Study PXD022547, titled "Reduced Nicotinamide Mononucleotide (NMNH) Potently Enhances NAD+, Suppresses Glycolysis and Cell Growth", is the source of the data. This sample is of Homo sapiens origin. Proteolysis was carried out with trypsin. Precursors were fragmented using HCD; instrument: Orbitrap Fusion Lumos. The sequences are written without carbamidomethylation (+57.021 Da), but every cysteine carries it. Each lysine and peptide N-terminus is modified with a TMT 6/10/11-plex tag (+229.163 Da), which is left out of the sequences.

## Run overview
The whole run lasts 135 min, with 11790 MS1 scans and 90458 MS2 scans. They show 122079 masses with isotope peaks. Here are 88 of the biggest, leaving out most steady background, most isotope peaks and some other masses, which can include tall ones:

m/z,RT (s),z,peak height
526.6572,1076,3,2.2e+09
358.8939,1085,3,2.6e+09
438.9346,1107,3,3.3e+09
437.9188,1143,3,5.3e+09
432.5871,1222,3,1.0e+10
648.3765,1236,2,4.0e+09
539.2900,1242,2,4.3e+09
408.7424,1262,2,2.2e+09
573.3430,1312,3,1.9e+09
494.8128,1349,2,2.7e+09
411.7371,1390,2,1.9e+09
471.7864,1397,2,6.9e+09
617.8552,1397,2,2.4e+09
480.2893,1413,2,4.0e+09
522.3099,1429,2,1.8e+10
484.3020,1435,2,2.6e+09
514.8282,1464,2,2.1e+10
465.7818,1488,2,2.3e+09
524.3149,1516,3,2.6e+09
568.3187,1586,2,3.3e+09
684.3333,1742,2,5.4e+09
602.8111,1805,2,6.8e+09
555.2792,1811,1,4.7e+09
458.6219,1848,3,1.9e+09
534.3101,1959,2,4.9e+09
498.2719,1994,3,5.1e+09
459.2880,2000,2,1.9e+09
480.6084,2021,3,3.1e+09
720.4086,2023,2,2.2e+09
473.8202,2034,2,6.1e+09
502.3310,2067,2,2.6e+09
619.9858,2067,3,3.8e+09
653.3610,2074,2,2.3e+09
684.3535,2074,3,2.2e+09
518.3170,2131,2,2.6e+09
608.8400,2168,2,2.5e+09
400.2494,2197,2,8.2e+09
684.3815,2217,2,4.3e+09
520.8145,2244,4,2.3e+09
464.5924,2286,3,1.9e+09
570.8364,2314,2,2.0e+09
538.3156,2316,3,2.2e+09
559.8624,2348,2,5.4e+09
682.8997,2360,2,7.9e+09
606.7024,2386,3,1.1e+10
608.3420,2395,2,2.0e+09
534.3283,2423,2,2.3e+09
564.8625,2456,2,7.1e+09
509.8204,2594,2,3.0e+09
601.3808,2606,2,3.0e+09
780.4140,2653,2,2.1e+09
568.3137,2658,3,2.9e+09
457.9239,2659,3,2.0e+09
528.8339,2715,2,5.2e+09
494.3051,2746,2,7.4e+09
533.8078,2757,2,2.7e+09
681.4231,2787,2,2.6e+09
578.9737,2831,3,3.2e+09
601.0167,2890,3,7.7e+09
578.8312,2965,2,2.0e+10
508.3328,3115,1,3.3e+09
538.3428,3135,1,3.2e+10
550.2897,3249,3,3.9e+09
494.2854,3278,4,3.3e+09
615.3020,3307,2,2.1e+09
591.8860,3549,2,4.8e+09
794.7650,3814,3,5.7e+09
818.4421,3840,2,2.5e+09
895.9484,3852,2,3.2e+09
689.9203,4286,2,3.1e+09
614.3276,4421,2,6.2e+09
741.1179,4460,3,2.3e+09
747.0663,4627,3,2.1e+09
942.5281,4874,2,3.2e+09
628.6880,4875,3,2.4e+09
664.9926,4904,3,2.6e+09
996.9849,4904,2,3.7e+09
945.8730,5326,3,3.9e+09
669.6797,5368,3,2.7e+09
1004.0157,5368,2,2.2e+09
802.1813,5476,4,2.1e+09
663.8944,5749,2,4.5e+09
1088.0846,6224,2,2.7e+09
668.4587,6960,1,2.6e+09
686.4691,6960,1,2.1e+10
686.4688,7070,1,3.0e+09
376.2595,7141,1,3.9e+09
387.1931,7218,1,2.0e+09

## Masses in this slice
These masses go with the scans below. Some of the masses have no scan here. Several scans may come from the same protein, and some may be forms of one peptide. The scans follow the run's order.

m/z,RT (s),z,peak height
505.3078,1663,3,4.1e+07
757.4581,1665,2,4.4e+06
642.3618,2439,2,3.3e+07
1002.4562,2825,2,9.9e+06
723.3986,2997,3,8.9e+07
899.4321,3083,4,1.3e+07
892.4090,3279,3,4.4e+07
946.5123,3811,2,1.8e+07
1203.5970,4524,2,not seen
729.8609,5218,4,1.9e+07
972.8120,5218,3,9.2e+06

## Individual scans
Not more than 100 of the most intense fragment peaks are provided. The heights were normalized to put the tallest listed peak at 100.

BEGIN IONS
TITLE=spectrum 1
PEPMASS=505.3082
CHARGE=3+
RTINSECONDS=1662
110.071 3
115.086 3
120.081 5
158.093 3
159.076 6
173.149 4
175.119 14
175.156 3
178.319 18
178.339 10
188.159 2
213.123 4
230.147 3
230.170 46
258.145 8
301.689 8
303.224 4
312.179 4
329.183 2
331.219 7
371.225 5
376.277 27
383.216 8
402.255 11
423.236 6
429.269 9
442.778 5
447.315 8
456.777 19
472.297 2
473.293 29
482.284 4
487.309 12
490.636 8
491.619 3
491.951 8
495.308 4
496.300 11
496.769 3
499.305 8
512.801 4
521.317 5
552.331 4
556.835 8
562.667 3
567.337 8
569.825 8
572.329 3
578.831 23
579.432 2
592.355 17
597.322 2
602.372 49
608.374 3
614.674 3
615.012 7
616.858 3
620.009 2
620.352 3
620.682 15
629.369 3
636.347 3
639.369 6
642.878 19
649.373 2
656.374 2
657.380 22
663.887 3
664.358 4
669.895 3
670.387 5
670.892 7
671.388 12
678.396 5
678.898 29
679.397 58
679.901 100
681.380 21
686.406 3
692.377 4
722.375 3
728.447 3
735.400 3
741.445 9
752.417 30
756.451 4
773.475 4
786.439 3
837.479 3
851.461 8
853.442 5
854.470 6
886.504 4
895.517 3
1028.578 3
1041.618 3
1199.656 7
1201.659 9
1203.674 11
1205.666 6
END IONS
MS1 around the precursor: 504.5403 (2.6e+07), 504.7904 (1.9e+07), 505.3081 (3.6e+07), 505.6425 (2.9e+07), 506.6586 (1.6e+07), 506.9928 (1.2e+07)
Ranked matches:
1) TAAPSVRPEK, 0.99
Protein: Ribosome biogenesis protein BOP1 (BOP1, Q14137)
Assigned peaks: 376.277: y1 | 602.372: y3 | 301.689: y3^2 | 1041.618: y7 | 521.317: y7^2 | 556.835: y8^2 | 592.355: y9^2 | 331.219: b1 | 402.255: b2 | 473.293: b3 | 657.380: b5 | 756.451: b6 | 456.777: b7^2 | 569.825: b9^2 | 487.309: y2-H2O | 741.445: y4-NH3 | 371.225: y4-NH3^2 | 512.801: y7-NH3^2 | 552.331: b4-H2O | 639.369: b5-H2O | 895.517: b7-NH3 | 496.300: b8-H2O^2 | 303.224: a1 | 728.447: a6 | 499.305: precursor-H2O^3 | 230.170: whole tag

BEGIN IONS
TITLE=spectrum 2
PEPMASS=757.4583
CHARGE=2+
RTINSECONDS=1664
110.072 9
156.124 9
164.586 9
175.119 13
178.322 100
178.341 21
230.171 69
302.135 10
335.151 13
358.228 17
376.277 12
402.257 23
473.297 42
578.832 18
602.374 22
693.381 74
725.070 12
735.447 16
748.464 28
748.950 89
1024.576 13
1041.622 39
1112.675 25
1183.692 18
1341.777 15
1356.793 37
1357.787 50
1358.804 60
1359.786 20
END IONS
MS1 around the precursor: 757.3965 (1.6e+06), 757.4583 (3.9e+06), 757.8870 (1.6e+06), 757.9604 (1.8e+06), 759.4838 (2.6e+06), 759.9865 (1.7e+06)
Same neutral mass as scan 1, at another charge and at about the same time. Shared peaks include scan 1's b2, b3, y1, y3 and y7.
Ranked matches:
1) TAAPSVRPEK, 0.99
Protein: Ribosome biogenesis protein BOP1 (BOP1, Q14137)
Assigned peaks: 376.277: y1 | 602.374: y3 | 1041.622: y7 | 1112.675: y8 | 1183.692: y9 | 402.257: b2 | 473.297: b3 | 748.464: precursor-H2O^2 | 748.950: precursor-NH3^2 | 230.171: whole tag

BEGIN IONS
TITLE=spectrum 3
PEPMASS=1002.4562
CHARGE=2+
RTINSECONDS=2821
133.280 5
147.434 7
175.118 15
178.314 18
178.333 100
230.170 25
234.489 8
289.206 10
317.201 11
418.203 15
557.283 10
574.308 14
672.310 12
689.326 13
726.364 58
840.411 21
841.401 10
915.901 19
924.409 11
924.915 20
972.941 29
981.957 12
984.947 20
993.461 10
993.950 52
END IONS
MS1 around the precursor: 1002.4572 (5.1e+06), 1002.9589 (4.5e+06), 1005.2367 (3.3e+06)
Ranked matches:
1) SFFDNISCDDNRER, 0.90
Protein: Protein LSM14 homolog A (LSM14A, Q8ND56)
Assigned peaks: 175.118: y1 | 574.308: y4 | 689.326: y5 | 317.201: b1 | 726.364: b4 | 840.411: b5 | 557.283: y4-NH3 | 672.310: y5-NH3 | 289.206: a1 | 993.461: precursor-H2O^2 | 993.950: precursor-NH3^2 | 230.170: whole tag

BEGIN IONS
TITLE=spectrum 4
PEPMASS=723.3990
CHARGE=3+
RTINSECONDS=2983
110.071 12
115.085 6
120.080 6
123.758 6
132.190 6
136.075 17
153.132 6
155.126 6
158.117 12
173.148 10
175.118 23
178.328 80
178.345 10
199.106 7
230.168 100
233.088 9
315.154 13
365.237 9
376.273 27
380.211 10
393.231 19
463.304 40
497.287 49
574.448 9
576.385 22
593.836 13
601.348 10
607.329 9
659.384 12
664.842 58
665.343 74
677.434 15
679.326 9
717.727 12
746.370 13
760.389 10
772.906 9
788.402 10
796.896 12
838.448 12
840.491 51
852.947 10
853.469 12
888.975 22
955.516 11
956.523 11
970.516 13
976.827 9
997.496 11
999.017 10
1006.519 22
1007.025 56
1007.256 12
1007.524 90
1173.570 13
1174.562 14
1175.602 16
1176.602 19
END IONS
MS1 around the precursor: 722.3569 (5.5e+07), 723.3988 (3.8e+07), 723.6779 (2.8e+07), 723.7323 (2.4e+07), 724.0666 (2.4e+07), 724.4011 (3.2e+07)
Ranked matches:
1) YAGKDGYN[Deamidated]YTLSK, 0.99
Protein: Protein S100-A11 (S100A11, P31949)
Assigned peaks: 376.273: y1 | 463.304: y2 | 576.385: y3 | 677.434: y4 | 840.491: y5 | 955.516: y6 | 1175.602: y8 | 852.947: y11^2 | 393.231: b1 | 497.287: b5^2 | 607.329: b7^2 | 664.842: b8^2 | 746.370: b9^2 | 796.896: b10^2 | 365.237: a1 | 717.727: precursor-NH3^3 | 601.348: int. AGKD | 136.075: imm(Y) | 230.168: whole tag | 665.343: b8^2 13C | 956.523: y6 13C | 1176.602: y8 13C

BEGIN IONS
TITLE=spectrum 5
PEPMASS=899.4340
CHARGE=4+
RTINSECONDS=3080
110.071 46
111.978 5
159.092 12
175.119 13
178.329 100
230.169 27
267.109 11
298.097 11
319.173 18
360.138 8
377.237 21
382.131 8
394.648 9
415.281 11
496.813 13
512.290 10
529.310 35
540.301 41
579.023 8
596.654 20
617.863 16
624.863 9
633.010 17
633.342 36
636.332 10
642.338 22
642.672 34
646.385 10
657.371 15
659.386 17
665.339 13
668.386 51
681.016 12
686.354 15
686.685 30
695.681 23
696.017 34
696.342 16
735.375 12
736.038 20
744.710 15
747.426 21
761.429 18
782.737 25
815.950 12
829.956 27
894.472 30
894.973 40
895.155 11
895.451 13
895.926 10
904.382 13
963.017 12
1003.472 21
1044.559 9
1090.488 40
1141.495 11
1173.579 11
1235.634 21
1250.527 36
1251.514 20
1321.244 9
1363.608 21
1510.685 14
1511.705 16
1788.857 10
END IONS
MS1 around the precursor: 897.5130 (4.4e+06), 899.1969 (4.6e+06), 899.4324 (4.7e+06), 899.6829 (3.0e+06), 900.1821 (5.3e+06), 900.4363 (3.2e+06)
Ranked matches:
1) KLEYGGQTWHEHCFLCSGCEQPLGSR, 0.99
Protein: Four and a half LIM domains protein 3 (FHL3, Q13643)
Assigned peaks: 175.119: y1 | 319.173: y3 | 529.310: y5 | 657.371: y6 | 1003.472: y9 | 1090.488: y10 | 1250.527: y11 | 1363.608: y12 | 1510.685: y13 | 904.382: y15^2 | 415.281: b3^2 | 496.813: b4^2 | 617.863: b7^2 | 668.386: b8^2 | 761.429: b9^2 | 829.956: b10^2 | 894.472: b11^2 | 596.654: b11^3 | 963.017: b12^2 | 642.338: b12^3 | 695.681: b13^3 | 744.710: b14^3 | 512.290: y5-NH3 | 659.386: b8-H2O^2 | 267.109: int. HE | 298.097: int. HC | 110.071: imm(H) | 159.092: imm(W) | 230.169: whole tag | 642.672: b12^3 13C | 696.017: b13^3 13C | 894.973: b11^2 13C

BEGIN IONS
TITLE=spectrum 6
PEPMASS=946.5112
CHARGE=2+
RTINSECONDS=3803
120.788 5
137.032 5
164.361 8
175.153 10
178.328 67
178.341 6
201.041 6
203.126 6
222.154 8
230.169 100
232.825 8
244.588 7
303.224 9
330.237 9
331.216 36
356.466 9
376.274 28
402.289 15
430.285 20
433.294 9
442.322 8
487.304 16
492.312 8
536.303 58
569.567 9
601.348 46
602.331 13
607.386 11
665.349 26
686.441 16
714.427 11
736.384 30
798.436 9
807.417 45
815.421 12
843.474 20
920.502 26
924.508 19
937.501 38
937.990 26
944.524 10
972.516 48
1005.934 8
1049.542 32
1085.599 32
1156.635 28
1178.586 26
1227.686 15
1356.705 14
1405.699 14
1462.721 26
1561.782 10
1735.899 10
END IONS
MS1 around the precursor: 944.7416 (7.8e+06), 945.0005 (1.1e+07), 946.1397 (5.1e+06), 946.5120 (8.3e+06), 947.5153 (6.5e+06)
Ranked matches:
1) TVGNIEELAAECK, 0.99
Protein: Dehydrogenase/reductase SDR family member 11 (DHRS11, Q6UWP2)
Assigned peaks: 376.274: y1 | 536.303: y2 | 665.349: y3 | 736.384: y4 | 807.417: y5 | 920.502: y6 | 1049.542: y7 | 1178.586: y8 | 1405.699: y10 | 1462.721: y11 | 1561.782: y12 | 331.216: b1 | 430.285: b2 | 487.304: b3 | 601.348: b4 | 714.427: b5 | 843.474: b6 | 972.516: b7 | 1085.599: b8 | 1156.635: b9 | 1227.686: b10 | 1356.705: b11 | 303.224: a1 | 402.289: a2 | 944.524: a7 | 937.501: precursor-H2O^2 | 937.990: precursor-NH3^2 | 230.169: whole tag

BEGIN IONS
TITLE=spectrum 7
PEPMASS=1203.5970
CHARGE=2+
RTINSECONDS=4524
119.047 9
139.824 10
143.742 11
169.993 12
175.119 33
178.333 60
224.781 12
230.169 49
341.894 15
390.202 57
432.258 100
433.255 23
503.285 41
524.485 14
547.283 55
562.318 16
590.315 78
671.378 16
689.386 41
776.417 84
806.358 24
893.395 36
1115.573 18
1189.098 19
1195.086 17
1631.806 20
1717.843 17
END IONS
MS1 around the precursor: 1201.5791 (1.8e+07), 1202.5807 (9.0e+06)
Ranked matches:
1) CLSVSPGGQWLVSGSDDGSLR, 0.99
Protein: Ribosome biogenesis protein BOP1 (BOP1, Q14137)
Assigned peaks: 175.119: y1 | 432.258: y4 | 547.283: y5 | 806.358: y8 | 893.395: y9 | 390.202: b1 | 503.285: b2 | 590.315: b3 | 689.386: b4 | 776.417: b5 | 1115.573: b9 | 671.378: b4-H2O | 562.318: a3 | 1195.086: precursor-NH3^2 | 230.169: whole tag

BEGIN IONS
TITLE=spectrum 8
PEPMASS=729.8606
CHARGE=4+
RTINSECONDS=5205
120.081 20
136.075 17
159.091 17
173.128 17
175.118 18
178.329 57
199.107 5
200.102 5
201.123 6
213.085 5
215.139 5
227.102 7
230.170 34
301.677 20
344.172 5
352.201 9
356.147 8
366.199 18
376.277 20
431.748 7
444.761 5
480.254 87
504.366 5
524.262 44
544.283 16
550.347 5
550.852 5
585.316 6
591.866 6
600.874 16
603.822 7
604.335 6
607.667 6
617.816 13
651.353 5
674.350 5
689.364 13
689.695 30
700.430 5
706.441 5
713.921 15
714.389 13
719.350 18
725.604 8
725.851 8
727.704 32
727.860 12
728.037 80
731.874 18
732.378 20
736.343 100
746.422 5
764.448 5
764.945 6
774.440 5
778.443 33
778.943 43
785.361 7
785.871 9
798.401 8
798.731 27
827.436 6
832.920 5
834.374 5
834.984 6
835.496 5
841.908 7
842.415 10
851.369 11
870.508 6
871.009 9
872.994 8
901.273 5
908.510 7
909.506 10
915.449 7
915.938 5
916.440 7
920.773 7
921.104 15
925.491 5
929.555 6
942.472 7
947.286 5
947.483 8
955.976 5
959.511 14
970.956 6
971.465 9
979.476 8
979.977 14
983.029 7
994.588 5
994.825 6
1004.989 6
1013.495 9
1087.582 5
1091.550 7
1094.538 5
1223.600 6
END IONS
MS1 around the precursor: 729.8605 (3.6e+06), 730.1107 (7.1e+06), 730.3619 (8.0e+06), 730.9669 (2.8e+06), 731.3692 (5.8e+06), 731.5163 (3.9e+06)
Ranked matches:
1) TRDELDQFLDKMDDPDYWR, 0.99
Protein: Ribosome biogenesis protein BOP1 (BOP1, Q14137)
Assigned peaks: 175.118: y1 | 524.262: y3 | 736.343: y5 | 851.369: y6 | 727.860: y9^2 | 785.361: y10^2 | 841.908: y11^2 | 915.449: y12^2 | 979.476: y13^2 | 301.677: b3^2 | 366.199: b4^2 | 959.511: b6 | 480.254: b6^2 | 544.283: b7^2 | 617.816: b8^2 | 674.350: b9^2 | 731.874: b10^2 | 689.364: b13^3 | 727.704: b14^3 | 798.401: b16^3 | 344.172: y2-NH3 | 719.350: y9-NH3^2 | 970.956: y13-NH3^2 | 585.316: b3-NH3 | 827.436: b5-NH3 | 942.472: b6-NH3 | 725.604: precursor-NH3^4 | 604.335: int. DKM | 120.081: imm(F) | 136.075: imm(Y) | 159.091: imm(W) | 230.170: whole tag | 689.695: b13^3 13C | 725.851: precursor-NH3^4 13C | 728.037: b14^3 13C | 732.378: b10^2 13C | 842.415: y11^2 13C | 971.465: y13-NH3^2 13C | 979.977: y13^2 13C

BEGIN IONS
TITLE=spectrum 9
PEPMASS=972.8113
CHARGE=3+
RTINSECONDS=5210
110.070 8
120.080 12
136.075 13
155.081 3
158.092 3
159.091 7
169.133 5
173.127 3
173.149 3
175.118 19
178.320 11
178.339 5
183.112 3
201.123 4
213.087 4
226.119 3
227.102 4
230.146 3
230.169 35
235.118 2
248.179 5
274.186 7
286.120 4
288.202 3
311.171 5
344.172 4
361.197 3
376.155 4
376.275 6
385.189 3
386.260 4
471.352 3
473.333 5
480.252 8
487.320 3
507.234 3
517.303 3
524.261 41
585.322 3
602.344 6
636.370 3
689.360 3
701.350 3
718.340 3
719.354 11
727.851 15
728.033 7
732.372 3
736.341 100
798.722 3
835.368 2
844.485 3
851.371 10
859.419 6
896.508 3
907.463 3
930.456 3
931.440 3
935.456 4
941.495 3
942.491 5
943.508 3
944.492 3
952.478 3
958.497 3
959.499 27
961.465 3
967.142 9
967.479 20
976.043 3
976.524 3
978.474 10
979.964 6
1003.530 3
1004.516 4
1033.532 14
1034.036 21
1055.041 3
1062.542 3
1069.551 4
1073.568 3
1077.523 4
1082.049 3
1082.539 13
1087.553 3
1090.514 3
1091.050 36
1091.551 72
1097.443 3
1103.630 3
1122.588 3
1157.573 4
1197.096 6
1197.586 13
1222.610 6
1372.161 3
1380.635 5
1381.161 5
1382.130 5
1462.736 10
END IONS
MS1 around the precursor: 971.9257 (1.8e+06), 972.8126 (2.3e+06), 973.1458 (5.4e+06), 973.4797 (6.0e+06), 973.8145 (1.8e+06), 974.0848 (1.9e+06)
The same neutral mass as scan 8, in a different charge state and at about the same time. Shared peaks include that scan's b6, b6^2, y1, y3, y5, y6 and y9^2.
Ranked matches:
1) TRDELDQFLDKMDDPDYWR, 0.99
Protein: Ribosome biogenesis protein BOP1 (BOP1, Q14137)
Assigned peaks: 175.118: y1 | 361.197: y2 | 524.261: y3 | 736.341: y5 | 851.371: y6 | 1097.443: y8 | 727.851: y9^2 | 487.320: b2 | 602.344: b3 | 844.485: b5 | 959.499: b6 | 480.252: b6^2 | 1087.553: b7 | 1462.736: b10 | 1033.532: b13^2 | 1091.050: b14^2 | 1197.096: b16^2 | 158.092: y1-NH3 | 344.172: y2-NH3 | 507.234: y3-NH3 | 718.340: y5-H2O | 585.322: b3-NH3 | 941.495: b6-H2O | 1069.551: b7-H2O | 1082.049: b14-H2O^2 | 1082.539: b14-NH3^2 | 967.142: precursor-NH3^3 | 213.087: int. DP | 719.354: int. DKMD | 120.080: imm(F) | 136.075: imm(Y) | 159.091: imm(W) | 230.169: whole tag | 967.479: precursor-NH3^3 13C | 1034.036: b13^2 13C | 1091.551: b14^2 13C

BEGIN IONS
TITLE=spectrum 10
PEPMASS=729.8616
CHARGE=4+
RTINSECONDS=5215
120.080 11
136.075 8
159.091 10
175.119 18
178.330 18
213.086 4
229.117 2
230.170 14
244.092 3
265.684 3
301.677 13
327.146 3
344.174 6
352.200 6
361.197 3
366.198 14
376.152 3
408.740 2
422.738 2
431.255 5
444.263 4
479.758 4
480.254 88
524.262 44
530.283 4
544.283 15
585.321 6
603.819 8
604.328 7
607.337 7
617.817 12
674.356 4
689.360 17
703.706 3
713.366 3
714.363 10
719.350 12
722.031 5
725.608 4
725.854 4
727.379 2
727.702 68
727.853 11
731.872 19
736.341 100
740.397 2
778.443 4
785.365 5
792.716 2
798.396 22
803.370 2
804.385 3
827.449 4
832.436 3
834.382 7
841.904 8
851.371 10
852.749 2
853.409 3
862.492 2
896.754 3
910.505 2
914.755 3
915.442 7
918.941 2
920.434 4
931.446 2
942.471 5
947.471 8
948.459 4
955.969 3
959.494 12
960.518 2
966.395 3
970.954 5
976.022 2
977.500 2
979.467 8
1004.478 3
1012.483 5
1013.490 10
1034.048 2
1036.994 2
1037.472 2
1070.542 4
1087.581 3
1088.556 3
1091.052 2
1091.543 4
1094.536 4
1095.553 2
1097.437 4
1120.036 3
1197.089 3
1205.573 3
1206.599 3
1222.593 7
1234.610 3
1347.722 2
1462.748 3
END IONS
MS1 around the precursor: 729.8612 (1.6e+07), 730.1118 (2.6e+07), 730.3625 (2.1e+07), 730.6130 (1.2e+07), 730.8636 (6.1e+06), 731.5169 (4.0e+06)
Same precursor as scan 8 and at about the same time. Recurring here: scan 8's y3, y5, y6, y9^2, y10^2, y11^2, y12^2 and y13^2.
Ranked matches:
1) TRDELDQFLDKMDDPDYWR, 0.99
Protein: Ribosome biogenesis protein BOP1 (BOP1, Q14137)
Assigned peaks: 175.119: y1 | 361.197: y2 | 524.262: y3 | 736.341: y5 | 851.371: y6 | 966.395: y7 | 1097.437: y8 | 727.853: y9^2 | 785.365: y10^2 | 841.904: y11^2 | 915.442: y12^2 | 979.467: y13^2 | 301.677: b3^2 | 366.198: b4^2 | 422.738: b5^2 | 959.494: b6 | 480.254: b6^2 | 544.283: b7^2 | 617.817: b8^2 | 1347.722: b9 | 674.356: b9^2 | 1462.748: b10 | 731.872: b10^2 | 910.505: b11^2 | 607.337: b11^3 | 976.022: b12^2 | 689.360: b13^3 | 1091.052: b14^2 | 727.702: b14^3 | 1197.089: b16^2 | 798.396: b16^3 | 852.749: b17^3 | 344.174: y2-NH3 | 970.954: y13-NH3^2 | 585.321: b3-NH3 | 714.363: b4-NH3 | 827.449: b5-NH3 | 942.471: b6-NH3 | 1070.542: b7-NH3 | 725.608: precursor-NH3^4 | 213.086: int. DP | 229.117: int. LD | 244.092: int. DQ | 376.152: int. PDY | 120.080: imm(F) | 136.075: imm(Y) | 159.091: imm(W) | 230.170: whole tag | 725.854: precursor-NH3^4 13C

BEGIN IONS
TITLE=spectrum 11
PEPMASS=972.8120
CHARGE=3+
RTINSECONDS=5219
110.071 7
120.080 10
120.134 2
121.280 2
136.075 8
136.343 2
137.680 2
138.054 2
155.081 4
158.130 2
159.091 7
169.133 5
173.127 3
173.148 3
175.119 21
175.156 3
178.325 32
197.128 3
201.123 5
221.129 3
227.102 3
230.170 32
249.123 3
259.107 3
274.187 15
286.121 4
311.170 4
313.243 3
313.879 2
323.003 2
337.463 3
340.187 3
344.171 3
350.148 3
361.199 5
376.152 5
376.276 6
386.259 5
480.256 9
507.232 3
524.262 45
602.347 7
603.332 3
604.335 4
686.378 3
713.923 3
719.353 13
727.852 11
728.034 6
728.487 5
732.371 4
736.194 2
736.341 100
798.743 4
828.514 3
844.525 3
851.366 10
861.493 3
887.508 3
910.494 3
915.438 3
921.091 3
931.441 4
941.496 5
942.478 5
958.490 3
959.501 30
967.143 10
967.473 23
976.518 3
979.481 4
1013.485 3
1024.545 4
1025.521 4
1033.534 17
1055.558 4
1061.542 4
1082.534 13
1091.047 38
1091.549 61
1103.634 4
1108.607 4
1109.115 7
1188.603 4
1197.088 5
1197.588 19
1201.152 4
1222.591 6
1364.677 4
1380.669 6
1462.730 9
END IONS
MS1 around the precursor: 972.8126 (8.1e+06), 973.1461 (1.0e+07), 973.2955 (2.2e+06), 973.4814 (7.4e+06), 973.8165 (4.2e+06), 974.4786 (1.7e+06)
Same neutral mass as scan 8, at another charge and at about the same time. Recurring here: that scan's b6^2, y1, y3, y5, y6, y9^2, y12^2 and y13^2.
Ranked matches:
1) TRDELDQFLDKMDDPDYWR, 0.99
Protein: Ribosome biogenesis protein BOP1 (BOP1, Q14137)
Assigned peaks: 175.119: y1 | 361.199: y2 | 524.262: y3 | 736.341: y5 | 851.366: y6 | 727.852: y9^2 | 915.438: y12^2 | 979.481: y13^2 | 602.347: b3 | 959.501: b6 | 480.256: b6^2 | 1462.730: b10 | 910.494: b11^2 | 1033.534: b13^2 | 1091.047: b14^2 | 1197.088: b16^2 | 344.171: y2-NH3 | 507.232: y3-NH3 | 941.496: b6-H2O | 942.478: b6-NH3 | 1082.534: b14-NH3^2 | 967.143: precursor-NH3^3 | 350.148: int. YW | 376.152: int. PDY | 604.335: int. DKM | 120.080: imm(F) | 136.075: imm(Y) | 159.091: imm(W) | 230.170: whole tag | 967.473: precursor-NH3^3 13C | 1091.549: b14^2 13C

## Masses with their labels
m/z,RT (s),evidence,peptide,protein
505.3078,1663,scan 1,TAAPSVRPEK,BOP1
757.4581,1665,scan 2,TAAPSVRPEK,BOP1
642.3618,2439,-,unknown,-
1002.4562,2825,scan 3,SFFDNISCDDNRER,LSM14A
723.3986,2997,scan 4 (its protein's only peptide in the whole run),YAGKDGYN[Deamidated]YTLSK,S100A11 (rests on one peptide)
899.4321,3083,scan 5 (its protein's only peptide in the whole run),KLEYGGQTWHEHCFLCSGCEQPLGSR,FHL3 (rests on one peptide)
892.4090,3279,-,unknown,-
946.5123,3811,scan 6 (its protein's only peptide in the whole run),TVGNIEELAAECK,DHRS11 (rests on one peptide)
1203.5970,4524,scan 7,CLSVSPGGQWLVSGSDDGSLR,BOP1
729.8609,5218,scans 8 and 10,TRDELDQFLDKMDDPDYWR,BOP1
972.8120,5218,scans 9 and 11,TRDELDQFLDKMDDPDYWR,BOP1

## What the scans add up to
- Scans 1, 2, 7, 8, 9, 10 and 11: 3 peptides of Ribosome biogenesis protein BOP1 (BOP1, Q14137). These scans cover residues 10-19, 165-183 and 418-438 of its 746 residues.